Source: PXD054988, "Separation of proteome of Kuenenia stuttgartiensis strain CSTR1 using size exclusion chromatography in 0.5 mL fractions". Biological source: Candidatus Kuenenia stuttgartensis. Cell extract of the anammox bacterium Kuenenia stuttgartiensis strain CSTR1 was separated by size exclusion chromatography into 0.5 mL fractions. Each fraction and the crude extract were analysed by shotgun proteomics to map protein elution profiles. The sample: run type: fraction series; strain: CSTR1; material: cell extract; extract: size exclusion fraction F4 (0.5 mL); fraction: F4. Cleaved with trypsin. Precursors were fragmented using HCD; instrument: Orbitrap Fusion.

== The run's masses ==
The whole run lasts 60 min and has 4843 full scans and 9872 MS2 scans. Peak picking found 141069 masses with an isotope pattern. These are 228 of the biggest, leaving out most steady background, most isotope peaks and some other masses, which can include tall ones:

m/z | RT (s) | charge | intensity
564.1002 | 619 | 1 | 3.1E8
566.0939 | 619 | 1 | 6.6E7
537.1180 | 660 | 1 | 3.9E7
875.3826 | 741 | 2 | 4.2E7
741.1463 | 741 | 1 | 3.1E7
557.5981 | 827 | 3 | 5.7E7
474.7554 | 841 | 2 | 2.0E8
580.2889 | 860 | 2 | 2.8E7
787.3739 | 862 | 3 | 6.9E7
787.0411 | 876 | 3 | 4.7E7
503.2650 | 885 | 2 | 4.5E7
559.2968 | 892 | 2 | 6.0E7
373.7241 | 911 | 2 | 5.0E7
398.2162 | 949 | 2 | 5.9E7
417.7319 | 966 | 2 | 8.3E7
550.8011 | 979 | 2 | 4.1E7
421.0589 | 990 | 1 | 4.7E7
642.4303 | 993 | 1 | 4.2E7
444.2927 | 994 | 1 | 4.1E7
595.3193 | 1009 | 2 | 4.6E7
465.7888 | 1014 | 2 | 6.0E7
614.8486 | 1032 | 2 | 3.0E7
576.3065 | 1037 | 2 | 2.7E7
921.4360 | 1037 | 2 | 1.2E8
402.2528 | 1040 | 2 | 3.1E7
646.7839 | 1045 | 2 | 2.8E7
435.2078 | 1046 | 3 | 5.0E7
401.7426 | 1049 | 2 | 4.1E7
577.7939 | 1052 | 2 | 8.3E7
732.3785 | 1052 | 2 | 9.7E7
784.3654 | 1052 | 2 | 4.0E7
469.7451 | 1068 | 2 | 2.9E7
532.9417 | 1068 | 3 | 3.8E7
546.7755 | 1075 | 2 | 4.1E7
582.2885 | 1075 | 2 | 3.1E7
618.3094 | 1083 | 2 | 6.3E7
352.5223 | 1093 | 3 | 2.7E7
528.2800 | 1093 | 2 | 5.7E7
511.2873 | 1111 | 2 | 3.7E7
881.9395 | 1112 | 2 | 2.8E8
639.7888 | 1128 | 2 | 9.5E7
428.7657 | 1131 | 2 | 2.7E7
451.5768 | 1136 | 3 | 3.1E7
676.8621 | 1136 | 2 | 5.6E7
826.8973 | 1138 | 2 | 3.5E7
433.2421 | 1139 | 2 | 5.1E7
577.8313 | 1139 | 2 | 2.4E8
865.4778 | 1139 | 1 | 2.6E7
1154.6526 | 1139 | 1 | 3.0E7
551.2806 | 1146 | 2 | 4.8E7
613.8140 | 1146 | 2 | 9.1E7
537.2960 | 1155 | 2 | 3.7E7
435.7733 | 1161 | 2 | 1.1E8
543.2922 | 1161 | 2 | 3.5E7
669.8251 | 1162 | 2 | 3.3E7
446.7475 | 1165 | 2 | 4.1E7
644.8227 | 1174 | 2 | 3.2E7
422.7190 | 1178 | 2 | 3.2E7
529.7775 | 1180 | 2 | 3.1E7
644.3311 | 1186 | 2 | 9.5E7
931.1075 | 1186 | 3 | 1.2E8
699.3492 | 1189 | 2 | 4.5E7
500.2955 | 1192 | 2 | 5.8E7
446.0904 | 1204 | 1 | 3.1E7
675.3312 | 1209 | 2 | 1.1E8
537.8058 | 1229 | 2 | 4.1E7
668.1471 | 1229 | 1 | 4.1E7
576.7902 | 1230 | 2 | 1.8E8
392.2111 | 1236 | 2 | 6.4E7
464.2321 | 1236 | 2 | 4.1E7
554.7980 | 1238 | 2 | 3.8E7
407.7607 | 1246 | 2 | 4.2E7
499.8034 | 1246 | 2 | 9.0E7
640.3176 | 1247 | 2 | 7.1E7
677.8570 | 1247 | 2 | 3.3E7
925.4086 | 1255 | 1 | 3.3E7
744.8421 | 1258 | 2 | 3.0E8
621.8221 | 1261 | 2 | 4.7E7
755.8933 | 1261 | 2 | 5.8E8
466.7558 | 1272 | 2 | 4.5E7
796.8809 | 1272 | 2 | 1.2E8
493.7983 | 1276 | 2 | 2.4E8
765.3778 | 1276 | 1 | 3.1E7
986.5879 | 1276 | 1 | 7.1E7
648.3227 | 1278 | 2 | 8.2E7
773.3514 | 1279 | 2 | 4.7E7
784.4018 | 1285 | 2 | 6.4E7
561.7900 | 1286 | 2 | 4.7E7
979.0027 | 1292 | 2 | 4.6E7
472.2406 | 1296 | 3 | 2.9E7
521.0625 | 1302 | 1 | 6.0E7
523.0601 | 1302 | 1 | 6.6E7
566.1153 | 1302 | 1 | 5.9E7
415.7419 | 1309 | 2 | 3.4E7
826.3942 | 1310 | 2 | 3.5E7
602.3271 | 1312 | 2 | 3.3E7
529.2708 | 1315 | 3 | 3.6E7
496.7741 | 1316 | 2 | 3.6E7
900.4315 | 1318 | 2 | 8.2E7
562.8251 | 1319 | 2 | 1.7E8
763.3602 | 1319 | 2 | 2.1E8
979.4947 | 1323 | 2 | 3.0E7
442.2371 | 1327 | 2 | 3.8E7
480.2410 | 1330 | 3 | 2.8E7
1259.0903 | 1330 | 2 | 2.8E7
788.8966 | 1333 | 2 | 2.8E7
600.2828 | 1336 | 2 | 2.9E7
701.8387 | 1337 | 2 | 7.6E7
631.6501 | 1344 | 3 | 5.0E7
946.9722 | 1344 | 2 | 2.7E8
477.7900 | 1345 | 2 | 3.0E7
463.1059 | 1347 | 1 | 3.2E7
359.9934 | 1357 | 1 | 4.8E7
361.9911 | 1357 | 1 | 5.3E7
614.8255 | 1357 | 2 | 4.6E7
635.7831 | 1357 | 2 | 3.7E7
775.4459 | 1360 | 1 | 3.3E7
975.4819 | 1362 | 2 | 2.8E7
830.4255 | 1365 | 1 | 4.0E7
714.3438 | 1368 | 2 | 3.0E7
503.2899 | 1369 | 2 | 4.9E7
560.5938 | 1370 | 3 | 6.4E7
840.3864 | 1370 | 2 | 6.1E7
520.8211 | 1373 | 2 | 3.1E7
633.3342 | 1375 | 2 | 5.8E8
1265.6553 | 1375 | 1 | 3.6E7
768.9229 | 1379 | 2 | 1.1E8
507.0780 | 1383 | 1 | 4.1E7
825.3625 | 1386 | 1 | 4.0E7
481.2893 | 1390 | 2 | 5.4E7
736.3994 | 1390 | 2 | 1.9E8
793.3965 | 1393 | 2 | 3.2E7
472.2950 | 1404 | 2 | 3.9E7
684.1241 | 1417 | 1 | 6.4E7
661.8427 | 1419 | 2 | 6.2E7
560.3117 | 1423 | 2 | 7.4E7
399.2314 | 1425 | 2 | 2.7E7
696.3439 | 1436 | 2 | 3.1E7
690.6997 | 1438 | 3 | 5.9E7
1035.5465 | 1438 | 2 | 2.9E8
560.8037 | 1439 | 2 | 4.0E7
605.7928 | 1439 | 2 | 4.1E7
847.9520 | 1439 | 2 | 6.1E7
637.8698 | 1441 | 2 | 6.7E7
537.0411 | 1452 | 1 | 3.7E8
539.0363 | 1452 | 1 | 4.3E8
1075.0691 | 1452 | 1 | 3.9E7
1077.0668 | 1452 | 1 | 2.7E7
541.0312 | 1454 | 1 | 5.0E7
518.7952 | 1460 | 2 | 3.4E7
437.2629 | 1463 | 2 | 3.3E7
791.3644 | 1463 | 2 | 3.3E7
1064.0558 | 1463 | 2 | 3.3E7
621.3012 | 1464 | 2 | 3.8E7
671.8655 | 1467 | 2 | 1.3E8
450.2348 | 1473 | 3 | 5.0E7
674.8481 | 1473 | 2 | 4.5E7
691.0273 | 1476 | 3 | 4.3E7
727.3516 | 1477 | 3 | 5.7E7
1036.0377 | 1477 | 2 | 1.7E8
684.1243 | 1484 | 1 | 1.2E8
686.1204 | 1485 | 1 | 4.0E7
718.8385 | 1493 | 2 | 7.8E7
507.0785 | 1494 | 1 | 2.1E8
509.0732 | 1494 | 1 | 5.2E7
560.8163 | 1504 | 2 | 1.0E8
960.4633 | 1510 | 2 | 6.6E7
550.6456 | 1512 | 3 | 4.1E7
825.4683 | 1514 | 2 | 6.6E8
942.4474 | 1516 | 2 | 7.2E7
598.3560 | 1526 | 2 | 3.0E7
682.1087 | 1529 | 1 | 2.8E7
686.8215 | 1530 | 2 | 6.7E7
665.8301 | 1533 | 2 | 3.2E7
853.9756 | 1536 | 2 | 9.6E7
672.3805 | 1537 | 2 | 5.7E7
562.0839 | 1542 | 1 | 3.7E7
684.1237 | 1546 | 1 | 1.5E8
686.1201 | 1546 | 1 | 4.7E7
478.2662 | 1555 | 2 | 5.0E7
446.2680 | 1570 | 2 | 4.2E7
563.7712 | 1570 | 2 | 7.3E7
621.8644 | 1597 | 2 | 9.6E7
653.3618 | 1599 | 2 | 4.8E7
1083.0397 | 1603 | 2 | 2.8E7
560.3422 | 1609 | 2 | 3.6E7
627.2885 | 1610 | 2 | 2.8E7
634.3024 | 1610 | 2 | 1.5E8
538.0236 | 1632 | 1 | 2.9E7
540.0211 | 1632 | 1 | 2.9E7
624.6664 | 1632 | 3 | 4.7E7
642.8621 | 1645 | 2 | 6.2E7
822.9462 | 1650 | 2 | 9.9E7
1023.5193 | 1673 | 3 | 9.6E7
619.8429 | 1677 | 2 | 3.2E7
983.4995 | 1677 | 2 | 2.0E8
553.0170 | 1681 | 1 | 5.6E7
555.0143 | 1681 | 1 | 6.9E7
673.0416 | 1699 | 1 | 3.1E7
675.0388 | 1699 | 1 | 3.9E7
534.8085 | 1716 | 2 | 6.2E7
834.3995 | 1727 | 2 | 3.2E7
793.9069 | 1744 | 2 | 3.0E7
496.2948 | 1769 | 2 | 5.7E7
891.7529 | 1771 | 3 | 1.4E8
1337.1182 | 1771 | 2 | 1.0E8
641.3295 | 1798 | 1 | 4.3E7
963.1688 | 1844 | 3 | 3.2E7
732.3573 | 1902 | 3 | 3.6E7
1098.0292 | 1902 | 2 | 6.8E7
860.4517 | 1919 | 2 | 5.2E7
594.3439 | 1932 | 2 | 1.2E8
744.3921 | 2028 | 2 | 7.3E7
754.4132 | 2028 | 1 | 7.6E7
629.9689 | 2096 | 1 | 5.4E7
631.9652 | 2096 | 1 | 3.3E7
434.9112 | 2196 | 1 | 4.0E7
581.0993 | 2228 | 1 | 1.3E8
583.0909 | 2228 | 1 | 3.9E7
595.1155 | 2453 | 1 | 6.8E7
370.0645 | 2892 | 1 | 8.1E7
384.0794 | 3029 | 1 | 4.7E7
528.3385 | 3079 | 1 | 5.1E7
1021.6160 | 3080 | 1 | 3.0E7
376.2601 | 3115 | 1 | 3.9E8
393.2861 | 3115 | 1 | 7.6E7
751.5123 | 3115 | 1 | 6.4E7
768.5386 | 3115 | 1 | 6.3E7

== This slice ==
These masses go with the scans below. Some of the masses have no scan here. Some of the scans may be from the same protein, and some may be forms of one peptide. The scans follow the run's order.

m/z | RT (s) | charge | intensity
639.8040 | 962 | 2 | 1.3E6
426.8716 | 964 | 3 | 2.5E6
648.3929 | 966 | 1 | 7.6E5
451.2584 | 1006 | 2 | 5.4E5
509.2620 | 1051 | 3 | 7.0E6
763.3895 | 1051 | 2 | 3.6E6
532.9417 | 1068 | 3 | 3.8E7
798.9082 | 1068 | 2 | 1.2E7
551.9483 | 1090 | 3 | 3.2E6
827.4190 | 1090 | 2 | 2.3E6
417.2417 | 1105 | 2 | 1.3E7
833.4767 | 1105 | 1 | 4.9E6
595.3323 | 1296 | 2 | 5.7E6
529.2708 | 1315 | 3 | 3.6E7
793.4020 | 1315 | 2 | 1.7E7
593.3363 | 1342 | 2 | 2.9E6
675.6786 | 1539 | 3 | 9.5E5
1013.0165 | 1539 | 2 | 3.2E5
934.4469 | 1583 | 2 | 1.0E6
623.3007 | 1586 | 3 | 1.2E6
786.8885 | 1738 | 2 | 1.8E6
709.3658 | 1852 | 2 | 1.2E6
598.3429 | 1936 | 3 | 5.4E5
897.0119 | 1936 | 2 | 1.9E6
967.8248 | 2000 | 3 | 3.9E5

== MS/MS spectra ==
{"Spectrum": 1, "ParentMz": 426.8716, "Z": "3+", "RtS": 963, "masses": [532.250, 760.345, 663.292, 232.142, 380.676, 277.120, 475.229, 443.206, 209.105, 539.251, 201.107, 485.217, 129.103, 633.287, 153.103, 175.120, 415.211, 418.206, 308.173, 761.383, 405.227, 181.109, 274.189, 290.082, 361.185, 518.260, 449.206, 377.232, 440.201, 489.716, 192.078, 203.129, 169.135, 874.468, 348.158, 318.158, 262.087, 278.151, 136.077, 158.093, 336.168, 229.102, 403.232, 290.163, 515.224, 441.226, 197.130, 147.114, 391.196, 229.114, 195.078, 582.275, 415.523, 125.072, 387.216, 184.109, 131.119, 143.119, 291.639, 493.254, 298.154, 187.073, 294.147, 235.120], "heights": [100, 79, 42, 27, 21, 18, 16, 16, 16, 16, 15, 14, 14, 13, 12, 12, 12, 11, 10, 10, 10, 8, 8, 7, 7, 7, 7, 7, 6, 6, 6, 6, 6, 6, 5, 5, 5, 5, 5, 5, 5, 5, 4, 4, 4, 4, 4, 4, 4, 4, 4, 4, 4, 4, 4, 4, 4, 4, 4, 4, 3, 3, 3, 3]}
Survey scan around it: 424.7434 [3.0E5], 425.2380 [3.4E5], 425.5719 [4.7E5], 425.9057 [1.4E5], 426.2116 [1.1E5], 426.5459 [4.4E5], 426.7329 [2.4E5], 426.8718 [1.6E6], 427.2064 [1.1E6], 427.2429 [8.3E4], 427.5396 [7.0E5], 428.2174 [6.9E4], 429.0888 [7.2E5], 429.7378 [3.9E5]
Top hit: NPVAHPMGGGEGR, probability 0.99
Fragment annotation:
- 175.12: y1
- 232.14: y2
- 361.19: y3
- 418.21: y4
- 475.23: y5
- 532.25: y6
- 663.29: y7
- 760.35: y8
- 380.68: y8^2
- 449.21: y9^2
- 158.09: y1-NH3
- 229.11: y5-H2O^2
- 515.22: y6-NH3
- 440.20: y9-H2O^2
- 195.08: b2-NH3
- 294.15: b3-NH3
- 184.11: a2
- 169.14: int PV-CO
- 181.11: int AH-CO
- 187.07: int GE
- 197.13: int PV
- 201.11: int PM-CO
- 209.11: int AH
- 229.10: int PM
- 235.12: int HP
- 308.17: int VAH
- 405.23: int PVAH

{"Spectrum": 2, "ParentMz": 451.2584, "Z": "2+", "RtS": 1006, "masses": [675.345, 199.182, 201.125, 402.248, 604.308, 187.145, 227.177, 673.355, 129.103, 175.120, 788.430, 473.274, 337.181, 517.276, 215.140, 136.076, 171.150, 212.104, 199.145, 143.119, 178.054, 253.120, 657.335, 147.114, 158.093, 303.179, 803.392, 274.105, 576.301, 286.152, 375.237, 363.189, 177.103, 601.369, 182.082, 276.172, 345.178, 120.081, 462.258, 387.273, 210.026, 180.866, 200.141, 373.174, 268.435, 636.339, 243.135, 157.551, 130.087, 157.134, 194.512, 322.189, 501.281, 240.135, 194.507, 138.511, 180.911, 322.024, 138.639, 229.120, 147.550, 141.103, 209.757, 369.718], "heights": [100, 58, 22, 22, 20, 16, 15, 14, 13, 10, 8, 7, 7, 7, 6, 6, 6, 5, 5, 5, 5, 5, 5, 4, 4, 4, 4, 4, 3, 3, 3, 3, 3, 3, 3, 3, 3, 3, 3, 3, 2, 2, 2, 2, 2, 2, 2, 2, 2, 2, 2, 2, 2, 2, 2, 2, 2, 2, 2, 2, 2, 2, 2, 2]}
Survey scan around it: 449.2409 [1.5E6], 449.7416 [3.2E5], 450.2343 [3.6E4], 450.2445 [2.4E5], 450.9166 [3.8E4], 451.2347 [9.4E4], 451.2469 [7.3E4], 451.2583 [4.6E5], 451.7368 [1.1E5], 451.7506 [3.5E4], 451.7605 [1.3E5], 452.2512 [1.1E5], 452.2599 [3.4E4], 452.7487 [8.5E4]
Top hit: LIASDVAGR, probability 0.99
Fragment annotation:
- 175.12: y1
- 303.18: y3
- 402.25: y4
- 517.28: y5
- 604.31: y6
- 675.35: y7
- 788.43: y8
- 227.18: b2
- 158.09: y1-NH3
- 286.15: y3-NH3
- 657.34: y7-H2O
- 199.18: a2
- 274.11: int ASD
- 373.17: int ASDV

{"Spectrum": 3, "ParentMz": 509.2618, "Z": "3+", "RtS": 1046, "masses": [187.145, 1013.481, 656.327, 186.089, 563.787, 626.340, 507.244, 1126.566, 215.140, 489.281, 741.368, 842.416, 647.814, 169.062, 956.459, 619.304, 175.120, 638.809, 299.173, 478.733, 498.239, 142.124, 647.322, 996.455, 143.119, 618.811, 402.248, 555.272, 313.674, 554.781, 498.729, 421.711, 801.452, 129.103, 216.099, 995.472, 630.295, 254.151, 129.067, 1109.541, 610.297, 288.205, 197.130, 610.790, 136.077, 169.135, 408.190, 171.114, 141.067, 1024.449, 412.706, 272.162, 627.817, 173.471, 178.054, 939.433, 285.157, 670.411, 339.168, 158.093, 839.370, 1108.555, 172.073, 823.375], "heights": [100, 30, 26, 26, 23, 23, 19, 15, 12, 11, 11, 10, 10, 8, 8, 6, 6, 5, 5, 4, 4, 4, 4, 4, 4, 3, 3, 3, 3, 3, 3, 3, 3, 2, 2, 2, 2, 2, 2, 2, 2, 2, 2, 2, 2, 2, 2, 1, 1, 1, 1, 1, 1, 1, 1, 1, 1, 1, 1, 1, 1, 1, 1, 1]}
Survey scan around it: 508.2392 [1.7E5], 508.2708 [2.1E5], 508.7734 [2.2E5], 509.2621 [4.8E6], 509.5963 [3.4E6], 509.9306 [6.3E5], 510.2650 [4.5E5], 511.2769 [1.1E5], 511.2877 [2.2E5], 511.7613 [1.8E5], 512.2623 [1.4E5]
Top hit: TIGQLGNTDHSNIR, probability 0.99
Fragment annotation:
- 175.12: y1
- 288.21: y2
- 402.25: y3
- 489.28: y4
- 626.34: y5
- 313.67: y5^2
- 741.37: y6
- 842.42: y7
- 421.71: y7^2
- 956.46: y8
- 478.73: y8^2
- 1013.48: y9
- 507.24: y9^2
- 1126.57: y10
- 563.79: y10^2
- 627.82: y11^2
- 656.33: y12^2
- 215.14: b2
- 272.16: b3
- 158.09: y1-NH3
- 412.71: y7-H2O^2
- 939.43: y8-NH3
- 995.47: y9-H2O
- 996.46: y9-NH3
- 498.24: y9-H2O^2
- 498.73: y9-NH3^2
- 1108.56: y10-H2O
- 1109.54: y10-NH3
- 554.78: y10-H2O^2
- 555.27: y10-NH3^2
- 618.81: y11-H2O^2
- 619.30: y11-NH3^2
- 647.32: y12-H2O^2
- 647.81: y12-NH3^2
- 197.13: b2-H2O
- 254.15: b3-H2O
- 610.79: b12-H2O^2
- 187.15: a2
- 143.12: int IG-CO
- 171.11: int IG
- 172.07: int GN
- 186.09: int GQ
- 216.10: int NT
- 285.16: int LGN
- 299.17: int IGQ

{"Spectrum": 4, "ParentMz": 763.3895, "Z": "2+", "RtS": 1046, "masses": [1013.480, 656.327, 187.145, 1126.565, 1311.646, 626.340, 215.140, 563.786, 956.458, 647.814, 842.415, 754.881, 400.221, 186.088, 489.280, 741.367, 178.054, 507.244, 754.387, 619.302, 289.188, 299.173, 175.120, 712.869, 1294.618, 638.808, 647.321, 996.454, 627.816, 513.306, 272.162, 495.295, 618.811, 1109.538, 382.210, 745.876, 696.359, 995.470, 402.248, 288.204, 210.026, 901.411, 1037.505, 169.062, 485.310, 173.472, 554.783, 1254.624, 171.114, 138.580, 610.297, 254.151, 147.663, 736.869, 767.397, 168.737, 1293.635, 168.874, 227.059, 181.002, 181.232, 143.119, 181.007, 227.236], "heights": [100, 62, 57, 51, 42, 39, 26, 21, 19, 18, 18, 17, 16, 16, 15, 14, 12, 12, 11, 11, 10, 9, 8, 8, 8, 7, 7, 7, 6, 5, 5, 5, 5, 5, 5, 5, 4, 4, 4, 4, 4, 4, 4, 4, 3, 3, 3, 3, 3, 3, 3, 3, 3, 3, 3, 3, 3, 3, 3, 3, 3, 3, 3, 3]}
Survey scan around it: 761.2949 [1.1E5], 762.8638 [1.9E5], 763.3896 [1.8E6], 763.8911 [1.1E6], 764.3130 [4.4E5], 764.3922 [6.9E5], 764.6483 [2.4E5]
The same neutral mass as scan 3, in a different charge state and at about the same time. The peaks in common include scan 3's y7, y8, y9, y9^2, y10, y10^2, y11^2 and y12^2.
Top hit: TIGQLGNTDHSNIR, probability 0.99
Fragment annotation:
- 175.12: y1
- 288.20: y2
- 402.25: y3
- 489.28: y4
- 626.34: y5
- 741.37: y6
- 842.42: y7
- 956.46: y8
- 1013.48: y9
- 507.24: y9^2
- 1126.57: y10
- 563.79: y10^2
- 1254.62: y11
- 627.82: y11^2
- 1311.65: y12
- 656.33: y12^2
- 712.87: y13^2
- 215.14: b2
- 272.16: b3
- 400.22: b4
- 513.31: b5
- 1037.51: b10
- 995.47: y9-H2O
- 996.45: y9-NH3
- 1109.54: y10-NH3
- 554.78: y10-H2O^2
- 618.81: y11-H2O^2
- 619.30: y11-NH3^2
- 1293.64: y12-H2O
- 1294.62: y12-NH3
- 647.32: y12-H2O^2
- 647.81: y12-NH3^2
- 254.15: b3-H2O
- 382.21: b4-H2O
- 495.30: b5-H2O
- 187.15: a2
- 485.31: a5
- 754.39: prec-H2O^2
- 754.88: prec-NH3^2
- 143.12: int IG-CO
- 171.11: int IG
- 186.09: int GQ
- 299.17: int IGQ

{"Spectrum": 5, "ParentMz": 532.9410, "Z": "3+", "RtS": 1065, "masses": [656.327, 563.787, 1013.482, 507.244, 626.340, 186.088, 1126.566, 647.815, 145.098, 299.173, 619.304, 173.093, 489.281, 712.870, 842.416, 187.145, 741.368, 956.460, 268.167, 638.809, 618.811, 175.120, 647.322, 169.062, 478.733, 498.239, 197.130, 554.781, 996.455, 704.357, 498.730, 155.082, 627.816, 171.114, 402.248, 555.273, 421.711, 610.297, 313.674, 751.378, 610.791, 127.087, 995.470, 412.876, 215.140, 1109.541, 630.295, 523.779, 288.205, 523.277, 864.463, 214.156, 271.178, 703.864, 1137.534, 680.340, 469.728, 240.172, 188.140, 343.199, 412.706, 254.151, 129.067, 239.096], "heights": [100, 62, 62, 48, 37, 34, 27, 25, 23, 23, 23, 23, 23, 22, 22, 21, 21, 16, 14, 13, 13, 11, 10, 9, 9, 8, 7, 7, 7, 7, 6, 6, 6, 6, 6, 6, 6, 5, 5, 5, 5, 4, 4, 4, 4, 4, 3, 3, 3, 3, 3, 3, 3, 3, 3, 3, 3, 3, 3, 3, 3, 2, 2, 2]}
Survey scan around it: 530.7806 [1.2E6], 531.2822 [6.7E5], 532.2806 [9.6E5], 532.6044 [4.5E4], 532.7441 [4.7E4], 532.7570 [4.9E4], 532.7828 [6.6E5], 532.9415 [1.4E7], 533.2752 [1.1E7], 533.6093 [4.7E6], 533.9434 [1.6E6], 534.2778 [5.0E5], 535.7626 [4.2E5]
Compared with scan 4, the neutral mass is about 71.04 Da heavier. The peaks in common include scan 4's y8, y9, y9^2, y10, y10^2, y11^2, y12^2 and y13^2. Moved by the same mass: that scan's b3 to 343.20 (b4 here).
Top hit: ATIGQLGNTDHSNIR, probability 0.99
Fragment annotation:
- 175.12: y1
- 288.21: y2
- 402.25: y3
- 489.28: y4
- 626.34: y5
- 313.67: y5^2
- 741.37: y6
- 842.42: y7
- 421.71: y7^2
- 956.46: y8
- 478.73: y8^2
- 1013.48: y9
- 507.24: y9^2
- 1126.57: y10
- 563.79: y10^2
- 627.82: y11^2
- 656.33: y12^2
- 712.87: y13^2
- 173.09: b2
- 343.20: b4
- 554.78: b11^2
- 271.18: y2-NH3
- 412.71: y7-H2O^2
- 469.73: y8-H2O^2
- 995.47: y9-H2O
- 996.46: y9-NH3
- 498.24: y9-H2O^2
- 498.73: y9-NH3^2
- 1109.54: y10-NH3
- 555.27: y10-NH3^2
- 618.81: y11-H2O^2
- 619.30: y11-NH3^2
- 647.32: y12-H2O^2
- 647.82: y12-NH3^2
- 703.86: y13-H2O^2
- 704.36: y13-NH3^2
- 155.08: b2-H2O
- 268.17: b3-H2O
- 145.10: a2
- 171.11: int IG
- 186.09: int GQ
- 187.15: int TI-CO
- 197.13: int TI-H2O
- 215.14: int TI
- 299.17: int IGQ

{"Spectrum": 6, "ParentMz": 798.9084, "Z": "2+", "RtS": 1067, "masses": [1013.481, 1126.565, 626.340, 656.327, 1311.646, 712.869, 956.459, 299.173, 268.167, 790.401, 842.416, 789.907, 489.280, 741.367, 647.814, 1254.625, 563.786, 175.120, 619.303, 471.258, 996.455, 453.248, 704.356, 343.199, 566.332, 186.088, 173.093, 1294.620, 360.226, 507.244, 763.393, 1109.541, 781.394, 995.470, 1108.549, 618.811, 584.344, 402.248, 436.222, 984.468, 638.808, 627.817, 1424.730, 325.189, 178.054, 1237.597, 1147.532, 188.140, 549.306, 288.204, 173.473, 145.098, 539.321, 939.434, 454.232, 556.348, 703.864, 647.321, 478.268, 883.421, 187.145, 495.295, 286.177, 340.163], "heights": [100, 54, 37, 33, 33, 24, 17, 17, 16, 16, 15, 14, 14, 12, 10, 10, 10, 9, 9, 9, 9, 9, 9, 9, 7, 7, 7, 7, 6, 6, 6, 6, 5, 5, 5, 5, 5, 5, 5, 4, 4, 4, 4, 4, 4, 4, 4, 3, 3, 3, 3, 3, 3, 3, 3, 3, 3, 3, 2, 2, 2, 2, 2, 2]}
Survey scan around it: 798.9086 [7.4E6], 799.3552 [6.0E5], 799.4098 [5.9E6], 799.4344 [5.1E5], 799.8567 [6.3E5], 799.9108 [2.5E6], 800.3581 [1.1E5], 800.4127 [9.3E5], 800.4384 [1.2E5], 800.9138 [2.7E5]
Same neutral mass as scan 5, in a different charge state and at about the same time. The peaks in common include scan 5's y8, y9, y9^2, y10, y10^2, y11^2, y12^2 and y13^2.
Top hit: ATIGQLGNTDHSNIR, probability 0.99
Fragment annotation:
- 175.12: y1
- 288.20: y2
- 402.25: y3
- 489.28: y4
- 626.34: y5
- 741.37: y6
- 842.42: y7
- 956.46: y8
- 1013.48: y9
- 507.24: y9^2
- 1126.57: y10
- 563.79: y10^2
- 1254.63: y11
- 627.82: y11^2
- 1311.65: y12
- 656.33: y12^2
- 1424.73: y13
- 712.87: y13^2
- 763.39: y14^2
- 173.09: b2
- 286.18: b3
- 343.20: b4
- 471.26: b5
- 584.34: b6
- 1108.55: b11
- 939.43: y8-NH3
- 995.47: y9-H2O
- 996.46: y9-NH3
- 1109.54: y10-NH3
- 1237.60: y11-NH3
- 618.81: y11-H2O^2
- 619.30: y11-NH3^2
- 1294.62: y12-NH3
- 647.32: y12-H2O^2
- 647.81: y12-NH3^2
- 703.86: y13-H2O^2
- 704.36: y13-NH3^2
- 268.17: b3-H2O
- 325.19: b4-H2O
- 453.25: b5-H2O
- 454.23: b5-NH3
- 566.33: b6-H2O
- 145.10: a2
- 556.35: a6
- 789.91: prec-H2O^2
- 790.40: prec-NH3^2
- 186.09: int GQ
- 299.17: int IGQ

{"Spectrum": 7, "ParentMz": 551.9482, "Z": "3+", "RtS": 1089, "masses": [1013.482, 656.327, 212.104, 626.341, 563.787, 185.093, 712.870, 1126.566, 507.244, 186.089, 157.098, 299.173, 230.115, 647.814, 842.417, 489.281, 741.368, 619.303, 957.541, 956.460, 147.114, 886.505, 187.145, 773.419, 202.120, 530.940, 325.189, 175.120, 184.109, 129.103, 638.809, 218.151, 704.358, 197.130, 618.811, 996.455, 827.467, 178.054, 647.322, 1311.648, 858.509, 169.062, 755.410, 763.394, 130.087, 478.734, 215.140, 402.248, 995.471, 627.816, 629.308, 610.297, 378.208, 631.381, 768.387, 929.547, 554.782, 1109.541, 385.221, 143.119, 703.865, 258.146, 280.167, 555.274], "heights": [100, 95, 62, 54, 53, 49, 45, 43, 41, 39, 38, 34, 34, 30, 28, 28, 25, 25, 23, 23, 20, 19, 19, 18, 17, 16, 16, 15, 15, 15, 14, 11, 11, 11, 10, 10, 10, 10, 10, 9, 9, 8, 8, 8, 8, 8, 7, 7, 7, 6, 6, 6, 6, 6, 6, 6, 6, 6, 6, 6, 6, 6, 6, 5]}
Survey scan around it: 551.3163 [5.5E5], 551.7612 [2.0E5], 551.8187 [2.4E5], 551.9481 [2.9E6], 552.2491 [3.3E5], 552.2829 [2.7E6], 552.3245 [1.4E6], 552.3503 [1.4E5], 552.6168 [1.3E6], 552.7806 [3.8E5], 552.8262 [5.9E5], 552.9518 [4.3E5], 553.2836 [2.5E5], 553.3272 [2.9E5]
Compared with scan 6, this peptide measures about 57.02 Da heavier. Recurring here: scan 6's y9^2, y10, y10^2, y11^2, y12, y12^2, y13^2 and y14^2. Moved by the same mass: that scan's b2 to 230.12.
Top hit: (+57.02)-ATIGQLGNTDHSNIR, probability 0.80
Fragment annotation:
- 175.12: y1
- 402.25: y3
- 489.28: y4
- 626.34: y5
- 741.37: y6
- 842.42: y7
- 956.46: y8
- 478.73: y8^2
- 1013.48: y9
- 507.24: y9^2
- 1126.57: y10
- 563.79: y10^2
- 627.82: y11^2
- 1311.65: y12
- 656.33: y12^2
- 712.87: y13^2
- 763.39: y14^2
- 230.12: b2
- 385.22: y3-NH3
- 995.47: y9-H2O
- 996.46: y9-NH3
- 1109.54: y10-NH3
- 554.78: y10-H2O^2
- 555.27: y10-NH3^2
- 618.81: y11-H2O^2
- 619.30: y11-NH3^2
- 647.32: y12-H2O^2
- 647.81: y12-NH3^2
- 703.87: y13-H2O^2
- 704.36: y13-NH3^2
- 212.10: b2-H2O
- 325.19: b3-H2O
- 202.12: a2
- 186.09: int GQ
- 187.15: int TI-CO
- 197.13: int TI-H2O
- 215.14: int TI
- 299.17: int IGQ

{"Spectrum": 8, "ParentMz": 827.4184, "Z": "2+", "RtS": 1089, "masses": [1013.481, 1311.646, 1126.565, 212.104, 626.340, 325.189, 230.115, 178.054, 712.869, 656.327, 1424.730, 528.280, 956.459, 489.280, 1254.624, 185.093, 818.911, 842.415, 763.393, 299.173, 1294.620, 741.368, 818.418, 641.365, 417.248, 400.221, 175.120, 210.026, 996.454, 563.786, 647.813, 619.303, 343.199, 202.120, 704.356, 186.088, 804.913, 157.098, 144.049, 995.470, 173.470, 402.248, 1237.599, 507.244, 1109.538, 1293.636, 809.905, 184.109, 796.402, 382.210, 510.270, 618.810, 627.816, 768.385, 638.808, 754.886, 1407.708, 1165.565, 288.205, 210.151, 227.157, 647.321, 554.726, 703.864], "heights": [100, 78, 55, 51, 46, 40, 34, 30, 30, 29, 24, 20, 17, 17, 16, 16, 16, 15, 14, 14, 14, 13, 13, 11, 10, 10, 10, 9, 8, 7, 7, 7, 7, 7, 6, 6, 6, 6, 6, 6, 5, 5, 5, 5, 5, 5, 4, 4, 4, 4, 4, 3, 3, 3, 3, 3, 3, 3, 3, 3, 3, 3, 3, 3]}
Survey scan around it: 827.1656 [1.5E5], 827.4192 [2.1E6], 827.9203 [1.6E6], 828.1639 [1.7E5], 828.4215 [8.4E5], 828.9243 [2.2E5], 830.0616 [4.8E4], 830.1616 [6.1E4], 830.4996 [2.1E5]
Compared with scan 6, the neutral mass is about 57.02 Da heavier. The peaks in common include scan 6's y10^2, y11, y11^2, y12, y12^2, y13, y13^2 and y14^2. Moved by the same mass: scan 6's b2 to 230.12, b3 to 343.20, b4 to 400.22, b5 to 528.28, b6 to 641.37.
Top hit: (+57.02)-ATIGQLGNTDHSNIR, probability 0.85
Fragment annotation:
- 175.12: y1
- 288.21: y2
- 402.25: y3
- 489.28: y4
- 626.34: y5
- 741.37: y6
- 842.42: y7
- 956.46: y8
- 1013.48: y9
- 507.24: y9^2
- 1126.57: y10
- 563.79: y10^2
- 1254.62: y11
- 627.82: y11^2
- 1311.65: y12
- 656.33: y12^2
- 1424.73: y13
- 712.87: y13^2
- 763.39: y14^2
- 230.12: b2
- 343.20: b3
- 400.22: b4
- 528.28: b5
- 641.37: b6
- 1165.57: b11
- 995.47: y9-H2O
- 996.45: y9-NH3
- 1109.54: y10-NH3
- 1237.60: y11-NH3
- 618.81: y11-H2O^2
- 619.30: y11-NH3^2
- 1293.64: y12-H2O
- 1294.62: y12-NH3
- 647.32: y12-H2O^2
- 647.81: y12-NH3^2
- 1407.71: y13-NH3
- 703.86: y13-H2O^2
- 704.36: y13-NH3^2
- 754.89: y14-NH3^2
- 212.10: b2-H2O
- 325.19: b3-H2O
- 382.21: b4-H2O
- 510.27: b5-H2O
- 202.12: a2
- 818.42: prec-H2O^2
- 818.91: prec-NH3^2
- 186.09: int GQ
- 299.17: int IGQ

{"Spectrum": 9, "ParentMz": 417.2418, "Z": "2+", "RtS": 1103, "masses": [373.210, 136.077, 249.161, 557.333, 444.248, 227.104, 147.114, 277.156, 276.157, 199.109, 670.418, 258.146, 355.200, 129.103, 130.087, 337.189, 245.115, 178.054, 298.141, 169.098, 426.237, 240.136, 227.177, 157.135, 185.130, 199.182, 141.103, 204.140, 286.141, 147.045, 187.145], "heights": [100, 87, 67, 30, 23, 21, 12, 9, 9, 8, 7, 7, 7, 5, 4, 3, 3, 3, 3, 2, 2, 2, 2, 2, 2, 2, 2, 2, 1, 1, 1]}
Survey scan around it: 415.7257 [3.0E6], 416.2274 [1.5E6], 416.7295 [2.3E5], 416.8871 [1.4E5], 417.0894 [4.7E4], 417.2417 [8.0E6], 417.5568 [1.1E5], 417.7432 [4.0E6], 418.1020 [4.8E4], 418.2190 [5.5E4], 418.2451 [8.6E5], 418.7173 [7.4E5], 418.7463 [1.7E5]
Top hit: YILAPEK, probability 0.99
Fragment annotation:
- 147.11: y1
- 276.16: y2
- 373.21: y3
- 444.25: y4
- 557.33: y5
- 670.42: y6
- 277.16: b2
- 129.10: y1-H2O
- 130.09: y1-NH3
- 258.15: y2-H2O
- 355.20: y3-H2O
- 426.24: y4-H2O
- 249.16: a2
- 141.10: int AP-CO
- 157.14: int LA-CO
- 169.10: int AP
- 185.13: int LA
- 199.11: int PE-CO
- 199.18: int IL-CO
- 227.10: int PE
- 227.18: int IL
- 298.14: int APE
- 136.08: immonium Y

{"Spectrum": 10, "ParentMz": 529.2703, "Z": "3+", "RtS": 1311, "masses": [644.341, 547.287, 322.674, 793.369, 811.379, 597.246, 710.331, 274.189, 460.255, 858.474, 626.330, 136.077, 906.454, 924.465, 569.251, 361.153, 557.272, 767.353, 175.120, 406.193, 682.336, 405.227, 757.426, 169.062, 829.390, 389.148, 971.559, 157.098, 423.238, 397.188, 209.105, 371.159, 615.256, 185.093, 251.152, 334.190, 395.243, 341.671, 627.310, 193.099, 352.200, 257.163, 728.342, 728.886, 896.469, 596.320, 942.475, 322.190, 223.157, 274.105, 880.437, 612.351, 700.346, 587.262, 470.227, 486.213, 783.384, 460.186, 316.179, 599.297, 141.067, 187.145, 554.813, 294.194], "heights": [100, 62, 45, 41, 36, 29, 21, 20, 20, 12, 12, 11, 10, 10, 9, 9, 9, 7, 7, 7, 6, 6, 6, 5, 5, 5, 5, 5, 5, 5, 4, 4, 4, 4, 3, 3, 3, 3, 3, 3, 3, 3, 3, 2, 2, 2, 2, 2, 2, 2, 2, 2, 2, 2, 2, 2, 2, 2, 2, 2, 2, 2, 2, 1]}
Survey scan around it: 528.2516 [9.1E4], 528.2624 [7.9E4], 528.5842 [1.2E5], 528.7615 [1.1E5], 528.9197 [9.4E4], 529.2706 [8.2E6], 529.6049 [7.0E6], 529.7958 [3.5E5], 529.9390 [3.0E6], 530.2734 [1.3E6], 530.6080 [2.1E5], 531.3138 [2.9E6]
Top hit: EGGYAHITLPSGEVR, probability 0.99
Fragment annotation:
- 175.12: y1
- 274.19: y2
- 460.26: y4
- 547.29: y5
- 644.34: y6
- 322.67: y6^2
- 757.43: y7
- 858.47: y8
- 971.56: y9
- 554.81: y10^2
- 728.89: y14^2
- 615.26: b6
- 728.34: b7
- 829.39: b8
- 942.48: b9
- 257.16: y2-NH3
- 626.33: y6-H2O
- 627.31: y6-NH3
- 169.06: b2-H2O
- 389.15: b4-H2O
- 460.19: b5-H2O
- 597.25: b6-H2O
- 710.33: b7-H2O
- 811.38: b8-H2O
- 406.19: b8-H2O^2
- 924.47: b9-H2O
- 587.26: a6
- 700.35: a7
- 157.10: int PS-CO
- 185.09: int PS
- 209.11: int AH
- 223.16: int HI-CO
- 251.15: int HI
- 274.11: int SGE
- 322.19: int AHI
- 334.19: int HIT-H2O
- 352.20: int HIT
- 371.16: int PSGE
- 423.24: int AHIT
- 470.23: int PSGEV
- 136.08: immonium Y

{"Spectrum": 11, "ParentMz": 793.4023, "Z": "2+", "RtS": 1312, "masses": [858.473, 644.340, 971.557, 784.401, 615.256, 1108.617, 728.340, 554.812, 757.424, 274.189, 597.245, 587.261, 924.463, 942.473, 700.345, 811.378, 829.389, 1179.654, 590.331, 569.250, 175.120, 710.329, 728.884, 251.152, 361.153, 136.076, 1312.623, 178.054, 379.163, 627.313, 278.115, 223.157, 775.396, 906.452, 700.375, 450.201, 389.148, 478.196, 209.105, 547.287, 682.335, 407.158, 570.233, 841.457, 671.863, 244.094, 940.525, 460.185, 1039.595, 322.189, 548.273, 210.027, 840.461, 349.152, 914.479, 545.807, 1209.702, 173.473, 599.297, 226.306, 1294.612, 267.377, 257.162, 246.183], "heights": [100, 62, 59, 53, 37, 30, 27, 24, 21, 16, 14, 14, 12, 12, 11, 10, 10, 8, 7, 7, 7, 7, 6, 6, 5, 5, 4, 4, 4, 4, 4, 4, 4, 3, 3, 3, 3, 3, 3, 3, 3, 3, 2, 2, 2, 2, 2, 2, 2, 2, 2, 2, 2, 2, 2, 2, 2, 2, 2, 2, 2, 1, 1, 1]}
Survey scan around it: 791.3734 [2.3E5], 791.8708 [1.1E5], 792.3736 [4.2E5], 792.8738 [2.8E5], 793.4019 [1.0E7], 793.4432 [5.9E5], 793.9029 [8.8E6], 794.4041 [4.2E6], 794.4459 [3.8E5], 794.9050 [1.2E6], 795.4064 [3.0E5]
Same neutral mass as scan 10, at another charge and at about the same time. Shared peaks include scan 10's y2, y5, y6, y7, y8, y9, y10^2 and y14^2.
Top hit: EGGYAHITLPSGEVR, probability 0.99
Fragment annotation:
- 175.12: y1
- 274.19: y2
- 547.29: y5
- 644.34: y6
- 757.42: y7
- 858.47: y8
- 971.56: y9
- 1108.62: y10
- 554.81: y10^2
- 1179.65: y11
- 590.33: y11^2
- 671.86: y12^2
- 700.38: y13^2
- 728.88: y14^2
- 244.09: b3
- 407.16: b4
- 478.20: b5
- 615.26: b6
- 728.34: b7
- 829.39: b8
- 942.47: b9
- 1312.62: b13
- 257.16: y2-NH3
- 627.31: y6-NH3
- 840.46: y8-H2O
- 545.81: y10-H2O^2
- 389.15: b4-H2O
- 460.19: b5-H2O
- 597.25: b6-H2O
- 710.33: b7-H2O
- 811.38: b8-H2O
- 924.46: b9-H2O
- 1294.61: b13-H2O
- 379.16: a4
- 450.20: a5
- 587.26: a6
- 700.35: a7
- 914.48: a9
- 784.40: prec-H2O^2
- 209.11: int AH
- 223.16: int HI-CO
- 251.15: int HI
- 278.12: int GGY
- 322.19: int AHI
- 349.15: int GGYA
- 136.08: immonium Y

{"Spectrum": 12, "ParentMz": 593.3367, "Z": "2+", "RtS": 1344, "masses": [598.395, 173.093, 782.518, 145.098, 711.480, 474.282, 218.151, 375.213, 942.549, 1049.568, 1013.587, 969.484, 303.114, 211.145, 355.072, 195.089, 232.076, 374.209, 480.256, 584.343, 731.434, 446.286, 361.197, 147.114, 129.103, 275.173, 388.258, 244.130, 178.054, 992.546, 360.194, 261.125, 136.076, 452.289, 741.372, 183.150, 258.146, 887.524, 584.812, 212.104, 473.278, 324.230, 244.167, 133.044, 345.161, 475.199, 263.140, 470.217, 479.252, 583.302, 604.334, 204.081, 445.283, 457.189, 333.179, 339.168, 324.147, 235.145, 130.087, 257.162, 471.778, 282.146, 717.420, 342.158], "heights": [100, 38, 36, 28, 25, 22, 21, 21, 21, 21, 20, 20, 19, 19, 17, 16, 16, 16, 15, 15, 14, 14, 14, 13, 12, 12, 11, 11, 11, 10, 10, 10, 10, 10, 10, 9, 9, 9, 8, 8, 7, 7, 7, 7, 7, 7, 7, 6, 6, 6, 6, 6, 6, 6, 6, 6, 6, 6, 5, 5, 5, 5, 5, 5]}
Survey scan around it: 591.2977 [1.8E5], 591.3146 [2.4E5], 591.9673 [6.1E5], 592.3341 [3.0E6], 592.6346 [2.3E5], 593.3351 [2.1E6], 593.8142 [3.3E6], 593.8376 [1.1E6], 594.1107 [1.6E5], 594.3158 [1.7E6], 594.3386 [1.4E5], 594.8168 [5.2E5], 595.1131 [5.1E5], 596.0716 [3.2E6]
Top hit: TAAC(+57.02)AIPLIQK, probability 0.99
Fragment annotation:
- 147.11: y1
- 275.17: y2
- 388.26: y3
- 598.40: y5
- 711.48: y6
- 782.52: y7
- 942.55: y8
- 471.78: y8^2
- 1013.59: y9
- 173.09: b2
- 244.13: b3
- 475.20: b5
- 129.10: y1-H2O
- 130.09: y1-NH3
- 257.16: y2-H2O
- 258.15: y2-NH3
- 457.19: b5-H2O
- 145.10: a2
- 183.15: int IP-CO
- 204.08: int AC(+57.02)-CO
- 211.15: int IP
- 232.08: int AC(+57.02)
- 303.11: int AAC(+57.02)
- 324.23: int IPL
- 345.16: int C(+57.02)AI
- 452.29: int PLIQ
- 133.04: immonium C(cam)
Likely also present: HGFQLSALDAK (2+, m/z 593.81): b2 195.09, y2 218.15, y3 333.18, b3 342.16, b4 470.22, b5 583.30, y6 604.33, y7 717.42, b7 741.37, b9 969.48, y9 992.55, y10 1049.57

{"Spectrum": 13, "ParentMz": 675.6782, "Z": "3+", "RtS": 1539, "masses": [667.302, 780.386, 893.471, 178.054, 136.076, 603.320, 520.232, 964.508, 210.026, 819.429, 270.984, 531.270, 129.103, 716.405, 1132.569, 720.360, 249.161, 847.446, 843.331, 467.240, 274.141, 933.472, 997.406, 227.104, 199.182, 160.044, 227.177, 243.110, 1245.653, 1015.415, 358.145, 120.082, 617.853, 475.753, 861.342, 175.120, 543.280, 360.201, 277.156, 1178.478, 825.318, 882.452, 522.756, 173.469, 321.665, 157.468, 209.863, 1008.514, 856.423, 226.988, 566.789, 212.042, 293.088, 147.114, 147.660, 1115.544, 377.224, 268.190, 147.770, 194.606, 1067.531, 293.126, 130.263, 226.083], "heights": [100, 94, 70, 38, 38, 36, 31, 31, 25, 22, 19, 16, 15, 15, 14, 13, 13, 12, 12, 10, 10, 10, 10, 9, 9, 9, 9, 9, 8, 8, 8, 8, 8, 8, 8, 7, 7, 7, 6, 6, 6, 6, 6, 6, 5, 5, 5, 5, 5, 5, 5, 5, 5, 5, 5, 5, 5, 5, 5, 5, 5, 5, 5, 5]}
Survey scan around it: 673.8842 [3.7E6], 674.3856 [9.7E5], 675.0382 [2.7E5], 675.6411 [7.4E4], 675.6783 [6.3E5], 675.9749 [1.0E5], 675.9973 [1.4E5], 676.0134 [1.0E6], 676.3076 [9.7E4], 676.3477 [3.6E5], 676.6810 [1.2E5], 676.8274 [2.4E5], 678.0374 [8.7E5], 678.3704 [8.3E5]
Top hit: YLKGEEVNQALIFC(+57.02)NAR, probability 0.99
Fragment annotation:
- 175.12: y1
- 360.20: y3
- 520.23: y4
- 667.30: y5
- 780.39: y6
- 893.47: y7
- 964.51: y8
- 277.16: b2
- 720.36: b6
- 819.43: b7
- 933.47: b8
- 467.24: b8^2
- 531.27: b9^2
- 1132.57: b10
- 566.79: b10^2
- 1245.65: b11
- 522.76: b9-NH3^2
- 1115.54: b10-NH3
- 249.16: a2
- 199.18: int LI-CO
- 227.18: int LI
- 243.11: int NQ
- 120.08: immonium F
- 136.08: immonium Y

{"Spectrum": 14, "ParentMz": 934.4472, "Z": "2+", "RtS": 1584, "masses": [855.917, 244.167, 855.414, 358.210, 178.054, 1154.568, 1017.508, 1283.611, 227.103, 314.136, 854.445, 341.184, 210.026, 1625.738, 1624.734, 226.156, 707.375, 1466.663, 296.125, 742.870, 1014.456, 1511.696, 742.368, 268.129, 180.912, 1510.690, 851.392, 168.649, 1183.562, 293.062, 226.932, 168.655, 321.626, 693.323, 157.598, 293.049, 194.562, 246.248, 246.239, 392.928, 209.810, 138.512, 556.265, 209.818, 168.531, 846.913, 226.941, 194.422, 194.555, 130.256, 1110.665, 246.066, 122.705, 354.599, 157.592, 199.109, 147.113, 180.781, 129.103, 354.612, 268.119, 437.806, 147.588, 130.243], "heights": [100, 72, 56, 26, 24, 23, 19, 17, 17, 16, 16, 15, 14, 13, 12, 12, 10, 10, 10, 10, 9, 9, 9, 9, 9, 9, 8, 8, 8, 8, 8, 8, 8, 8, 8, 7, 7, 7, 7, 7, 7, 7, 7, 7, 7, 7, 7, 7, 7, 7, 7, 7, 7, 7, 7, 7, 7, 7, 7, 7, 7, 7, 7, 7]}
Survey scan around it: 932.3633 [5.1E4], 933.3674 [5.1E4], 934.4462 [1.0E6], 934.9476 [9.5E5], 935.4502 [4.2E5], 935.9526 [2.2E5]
Top hit: SAPESIEHYFSYVNPK, probability 0.99
Fragment annotation:
- 147.11: y1
- 244.17: y2
- 358.21: y3
- 707.38: y6
- 854.45: y7
- 1017.51: y8
- 1154.57: y9
- 1283.61: y10
- 742.37: y12^2
- 855.41: y14^2
- 851.39: b8
- 1014.46: b9
- 1510.69: b13
- 1624.73: b14
- 129.10: y1-H2O
- 226.16: y2-H2O
- 341.18: y3-NH3
- 296.13: int PES-H2O
- 314.14: int PES
- 556.27: int PESIE
- 693.32: int PESIEH
- 742.87: y12^2+i
- 855.92: y14^2+i
- 1511.70: b13+i
- 1625.74: b14+i

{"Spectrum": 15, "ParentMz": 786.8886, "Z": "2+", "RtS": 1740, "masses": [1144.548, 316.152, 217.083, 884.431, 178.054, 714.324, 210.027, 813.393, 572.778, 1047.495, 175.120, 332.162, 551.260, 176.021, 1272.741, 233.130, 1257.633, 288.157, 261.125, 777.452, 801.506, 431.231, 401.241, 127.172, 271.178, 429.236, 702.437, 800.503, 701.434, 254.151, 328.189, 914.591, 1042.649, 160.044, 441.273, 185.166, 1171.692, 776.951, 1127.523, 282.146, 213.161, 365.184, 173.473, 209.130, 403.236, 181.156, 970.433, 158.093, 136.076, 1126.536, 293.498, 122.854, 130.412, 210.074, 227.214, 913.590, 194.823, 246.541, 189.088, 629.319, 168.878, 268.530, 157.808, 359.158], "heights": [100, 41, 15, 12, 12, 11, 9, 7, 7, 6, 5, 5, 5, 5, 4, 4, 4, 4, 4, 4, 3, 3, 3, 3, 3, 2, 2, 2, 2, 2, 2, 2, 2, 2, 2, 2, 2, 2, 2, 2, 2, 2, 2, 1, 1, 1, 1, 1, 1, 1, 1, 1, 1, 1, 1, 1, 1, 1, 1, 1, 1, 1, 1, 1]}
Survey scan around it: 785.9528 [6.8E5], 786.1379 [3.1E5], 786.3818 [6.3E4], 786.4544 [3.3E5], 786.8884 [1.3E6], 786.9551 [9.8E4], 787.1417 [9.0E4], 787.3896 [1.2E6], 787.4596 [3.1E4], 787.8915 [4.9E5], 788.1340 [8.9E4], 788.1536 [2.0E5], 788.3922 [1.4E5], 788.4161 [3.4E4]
Top hit: TDVIPYAVYGGFDR, probability 0.99
Fragment annotation:
- 175.12: y1
- 551.26: y5
- 714.32: y6
- 813.39: y7
- 884.43: y8
- 1047.50: y9
- 1144.55: y10
- 572.78: y10^2
- 1257.63: y11
- 629.32: y11^2
- 217.08: b2
- 316.15: b3
- 429.24: b4
- 158.09: y1-NH3
- 1126.54: y10-H2O
- 1127.52: y10-NH3
- 189.09: a2
- 288.16: a3
- 401.24: a4
- 185.17: int VI-CO
- 213.16: int VI
- 233.13: int PY-CO
- 261.13: int PY
- 328.19: int DVI
- 332.16: int PYA
- 431.23: int PYAV
- 136.08: immonium Y

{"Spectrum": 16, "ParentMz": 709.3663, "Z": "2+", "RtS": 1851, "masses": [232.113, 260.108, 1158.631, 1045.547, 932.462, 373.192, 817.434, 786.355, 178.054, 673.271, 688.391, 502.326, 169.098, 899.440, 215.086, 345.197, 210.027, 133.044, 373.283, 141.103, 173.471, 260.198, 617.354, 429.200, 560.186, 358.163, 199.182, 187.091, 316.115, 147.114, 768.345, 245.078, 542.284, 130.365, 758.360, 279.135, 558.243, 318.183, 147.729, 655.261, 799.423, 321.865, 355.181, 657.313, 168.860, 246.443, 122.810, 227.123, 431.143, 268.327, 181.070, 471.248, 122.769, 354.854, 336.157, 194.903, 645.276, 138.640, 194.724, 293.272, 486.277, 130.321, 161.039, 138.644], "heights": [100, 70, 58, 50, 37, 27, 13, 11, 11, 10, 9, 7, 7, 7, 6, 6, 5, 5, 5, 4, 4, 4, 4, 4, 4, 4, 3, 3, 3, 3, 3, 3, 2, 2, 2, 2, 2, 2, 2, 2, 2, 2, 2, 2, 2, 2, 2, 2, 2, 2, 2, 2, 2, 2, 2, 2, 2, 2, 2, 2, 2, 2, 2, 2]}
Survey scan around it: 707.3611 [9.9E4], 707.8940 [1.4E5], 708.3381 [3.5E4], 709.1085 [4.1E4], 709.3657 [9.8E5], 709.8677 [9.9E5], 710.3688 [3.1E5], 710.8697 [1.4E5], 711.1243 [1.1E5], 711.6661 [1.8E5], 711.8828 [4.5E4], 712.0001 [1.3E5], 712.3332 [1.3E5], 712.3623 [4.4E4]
Top hit: C(+57.02)VILDEADELLK, probability 0.99
Fragment annotation:
- 147.11: y1
- 260.20: y2
- 373.28: y3
- 502.33: y4
- 617.35: y5
- 688.39: y6
- 817.43: y7
- 932.46: y8
- 1045.55: y9
- 1158.63: y10
- 260.11: b2
- 373.19: b3
- 486.28: b4
- 799.42: y7-H2O
- 355.18: b3-H2O
- 133.04: a1
- 232.11: a2
- 345.20: a3
- 245.08: int DE
- 316.12: int DEA
- 358.16: int LDE
- 429.20: int LDEA
- 431.14: int DEAD
- 471.25: int ILDE

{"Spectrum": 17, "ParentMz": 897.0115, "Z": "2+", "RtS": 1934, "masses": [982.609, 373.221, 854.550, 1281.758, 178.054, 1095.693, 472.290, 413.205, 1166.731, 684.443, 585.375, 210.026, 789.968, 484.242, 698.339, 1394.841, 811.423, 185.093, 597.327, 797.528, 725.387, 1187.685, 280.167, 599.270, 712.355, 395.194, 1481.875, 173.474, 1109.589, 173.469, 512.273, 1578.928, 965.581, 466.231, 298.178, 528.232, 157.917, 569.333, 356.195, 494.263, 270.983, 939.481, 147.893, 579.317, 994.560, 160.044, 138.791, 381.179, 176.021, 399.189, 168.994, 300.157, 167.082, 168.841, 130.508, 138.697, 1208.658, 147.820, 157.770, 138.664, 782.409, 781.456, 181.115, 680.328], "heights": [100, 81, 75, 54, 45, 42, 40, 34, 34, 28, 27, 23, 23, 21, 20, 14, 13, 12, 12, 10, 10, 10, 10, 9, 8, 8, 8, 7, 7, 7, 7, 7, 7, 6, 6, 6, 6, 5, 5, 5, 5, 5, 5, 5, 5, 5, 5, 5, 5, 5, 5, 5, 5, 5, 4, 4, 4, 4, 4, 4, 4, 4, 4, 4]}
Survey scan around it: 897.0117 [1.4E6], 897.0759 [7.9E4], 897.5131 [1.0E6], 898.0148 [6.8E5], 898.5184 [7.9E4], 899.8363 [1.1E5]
Top hit: VDPSLDAIQGLVIVPTR, probability 0.99
Fragment annotation:
- 373.22: y3
- 472.29: y4
- 585.38: y5
- 684.44: y6
- 797.53: y7
- 854.55: y8
- 982.61: y9
- 1095.69: y10
- 1166.73: y11
- 1281.76: y12
- 1394.84: y13
- 1481.88: y14
- 1578.93: y15
- 789.97: y15^2
- 399.19: b4
- 512.27: b5
- 698.34: b7
- 811.42: b8
- 939.48: b9
- 1109.59: b11
- 1208.66: b12
- 356.20: y3-NH3
- 965.58: y9-NH3
- 781.46: y15-NH3^2
- 381.18: b4-H2O
- 494.26: b5-H2O
- 680.33: b7-H2O
- 167.08: int PS-H2O
- 185.09: int PS
- 280.17: int PSL-H2O
- 298.18: int PSL
- 300.16: int LDA
- 413.21: int DPSL
- 484.24: int PSLDA
- 597.33: int PSLDAI

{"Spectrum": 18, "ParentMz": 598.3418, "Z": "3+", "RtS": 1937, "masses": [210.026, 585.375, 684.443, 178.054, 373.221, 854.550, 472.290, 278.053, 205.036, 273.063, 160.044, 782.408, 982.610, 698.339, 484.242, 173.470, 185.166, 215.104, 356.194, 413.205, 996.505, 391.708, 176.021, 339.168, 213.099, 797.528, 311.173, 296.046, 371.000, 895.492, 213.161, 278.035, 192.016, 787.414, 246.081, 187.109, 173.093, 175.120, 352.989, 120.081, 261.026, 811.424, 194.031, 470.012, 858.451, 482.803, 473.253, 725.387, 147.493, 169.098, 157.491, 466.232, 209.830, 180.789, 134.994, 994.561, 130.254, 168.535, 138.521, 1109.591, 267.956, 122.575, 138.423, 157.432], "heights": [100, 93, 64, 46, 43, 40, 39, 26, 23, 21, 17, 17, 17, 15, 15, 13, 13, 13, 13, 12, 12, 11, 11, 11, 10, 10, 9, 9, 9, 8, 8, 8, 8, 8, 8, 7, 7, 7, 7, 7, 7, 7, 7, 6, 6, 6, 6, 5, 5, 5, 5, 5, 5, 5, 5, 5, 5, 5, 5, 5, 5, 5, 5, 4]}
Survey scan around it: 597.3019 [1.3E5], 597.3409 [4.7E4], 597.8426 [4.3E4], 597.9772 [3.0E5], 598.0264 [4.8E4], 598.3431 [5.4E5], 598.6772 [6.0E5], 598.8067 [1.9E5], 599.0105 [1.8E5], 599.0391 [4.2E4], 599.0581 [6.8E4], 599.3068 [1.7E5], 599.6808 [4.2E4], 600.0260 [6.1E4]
The same neutral mass as scan 17, in a different charge state and at about the same time. Shared peaks include scan 17's b11, y3, y4, y5, y6, y7, y8 and y9.
Top hit: VDPSLDAIQGLVIVPTR, probability 0.99
Fragment annotation:
- 175.12: y1
- 373.22: y3
- 472.29: y4
- 585.38: y5
- 684.44: y6
- 797.53: y7
- 854.55: y8
- 982.61: y9
- 215.10: b2
- 698.34: b7
- 811.42: b8
- 996.51: b10
- 1109.59: b11
- 356.19: y3-NH3
- 482.80: y9-H2O^2
- 187.11: a2
- 185.17: int LV-CO
- 213.16: int LV
- 413.21: int DPSL
- 484.24: int PSLDA

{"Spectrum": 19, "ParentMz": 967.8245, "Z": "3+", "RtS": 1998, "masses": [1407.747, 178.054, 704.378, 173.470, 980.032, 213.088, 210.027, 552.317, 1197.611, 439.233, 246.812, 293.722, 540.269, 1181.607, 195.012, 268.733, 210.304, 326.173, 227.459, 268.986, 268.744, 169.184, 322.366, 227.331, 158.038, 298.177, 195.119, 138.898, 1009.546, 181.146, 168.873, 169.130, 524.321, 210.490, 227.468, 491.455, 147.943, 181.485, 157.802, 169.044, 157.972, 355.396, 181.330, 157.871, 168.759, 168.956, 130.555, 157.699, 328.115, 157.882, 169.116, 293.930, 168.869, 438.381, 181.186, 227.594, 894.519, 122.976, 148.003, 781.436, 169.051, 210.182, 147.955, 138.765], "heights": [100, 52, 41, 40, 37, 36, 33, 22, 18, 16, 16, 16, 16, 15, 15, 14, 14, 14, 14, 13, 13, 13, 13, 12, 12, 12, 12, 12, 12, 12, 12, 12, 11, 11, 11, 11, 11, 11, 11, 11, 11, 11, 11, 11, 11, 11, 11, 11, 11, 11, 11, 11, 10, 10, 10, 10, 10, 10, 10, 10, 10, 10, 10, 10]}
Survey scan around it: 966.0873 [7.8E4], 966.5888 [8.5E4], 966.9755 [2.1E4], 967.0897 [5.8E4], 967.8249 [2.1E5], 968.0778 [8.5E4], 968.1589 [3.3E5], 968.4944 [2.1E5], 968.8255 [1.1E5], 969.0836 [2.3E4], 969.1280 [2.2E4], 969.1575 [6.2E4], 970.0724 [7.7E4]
Top hit: VDPDIGNTMPLNNIPLGMDLHNIELR, probability 0.90
Fragment annotation:
- 781.44: y6
- 894.52: y7
- 1009.55: y8
- 1197.61: y10
- 1407.75: y12
- 704.38: y12^2
- 980.03: y17^2
- 1181.61: y21^2
- 540.27: b5
- 326.17: int PDI
- 328.12: int DPD
- 439.23: int PLNN
- 552.32: int PLNNI

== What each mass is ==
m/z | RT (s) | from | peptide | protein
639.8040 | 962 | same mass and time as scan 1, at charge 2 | NPVAHPMGGGEGR | rplB
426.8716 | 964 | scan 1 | NPVAHPMGGGEGR | rplB
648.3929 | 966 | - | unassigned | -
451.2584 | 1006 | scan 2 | LIASDVAGR | Cold-shock DEAD-box protein A (A0A6G7GTF2)
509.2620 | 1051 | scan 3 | TIGQLGNTDHSNIR | rplB
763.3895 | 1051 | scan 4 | TIGQLGNTDHSNIR | rplB
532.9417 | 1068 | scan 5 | ATIGQLGNTDHSNIR | rplB
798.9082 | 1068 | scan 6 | ATIGQLGNTDHSNIR | rplB
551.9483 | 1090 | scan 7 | (+57.02)-ATIGQLGNTDHSNIR (uncertain) | rplB, if the peptide is right
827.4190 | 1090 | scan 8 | (+57.02)-ATIGQLGNTDHSNIR | rplB
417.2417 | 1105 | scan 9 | YILAPEK | rplB
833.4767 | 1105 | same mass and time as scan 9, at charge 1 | YILAPEK | rplB
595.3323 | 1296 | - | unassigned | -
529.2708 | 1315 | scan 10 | EGGYAHITLPSGEVR | rplB
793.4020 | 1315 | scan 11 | EGGYAHITLPSGEVR | rplB
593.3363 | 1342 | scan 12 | TAAC(+57.02)AIPLIQK | Cold-shock DEAD-box protein A (A0A6G7GTF2)
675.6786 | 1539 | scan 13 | YLKGEEVNQALIFC(+57.02)NAR | Cold-shock DEAD-box protein A (A0A6G7GTF2)
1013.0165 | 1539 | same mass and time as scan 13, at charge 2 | YLKGEEVNQALIFC(+57.02)NAR | Cold-shock DEAD-box protein A (A0A6G7GTF2)
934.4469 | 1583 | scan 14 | SAPESIEHYFSYVNPK | Cold-shock DEAD-box protein A (A0A6G7GTF2)
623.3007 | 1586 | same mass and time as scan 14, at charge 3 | SAPESIEHYFSYVNPK | Cold-shock DEAD-box protein A (A0A6G7GTF2)
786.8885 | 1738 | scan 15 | TDVIPYAVYGGFDR | Cold-shock DEAD-box protein A (A0A6G7GTF2)
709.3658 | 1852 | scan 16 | C(+57.02)VILDEADELLK | Cold-shock DEAD-box protein A (A0A6G7GTF2)
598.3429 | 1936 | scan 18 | VDPSLDAIQGLVIVPTR | Cold-shock DEAD-box protein A (A0A6G7GTF2)
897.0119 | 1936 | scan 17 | VDPSLDAIQGLVIVPTR | Cold-shock DEAD-box protein A (A0A6G7GTF2)
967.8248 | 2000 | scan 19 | VDPDIGNTMPLNNIPLGMDLHNIELR | rplB

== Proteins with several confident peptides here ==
- Scans 1, 3, 4, 5, 6, 8, 9, 10, 11 and 19: 6 peptides of Large ribosomal subunit protein uL2 (rplB, Q1Q135, Kuenenia stuttgartiensis). These scans cover residues 103-109, 122-147, 168-182, 190-204 and 226-238 of its 281 residues. Scan 7 may belong here too.
- Scans 2, 12, 13, 14, 15, 16, 17 and 18: 7 peptides of Cold-shock DEAD-box protein A (KsCSTR_31900, A0A6G7GTF2, Kuenenia stuttgartiensis). These scans cover residues 52-79, 96-109, 146-157, 209-224, 233-249 and 293-301 of its 407 residues.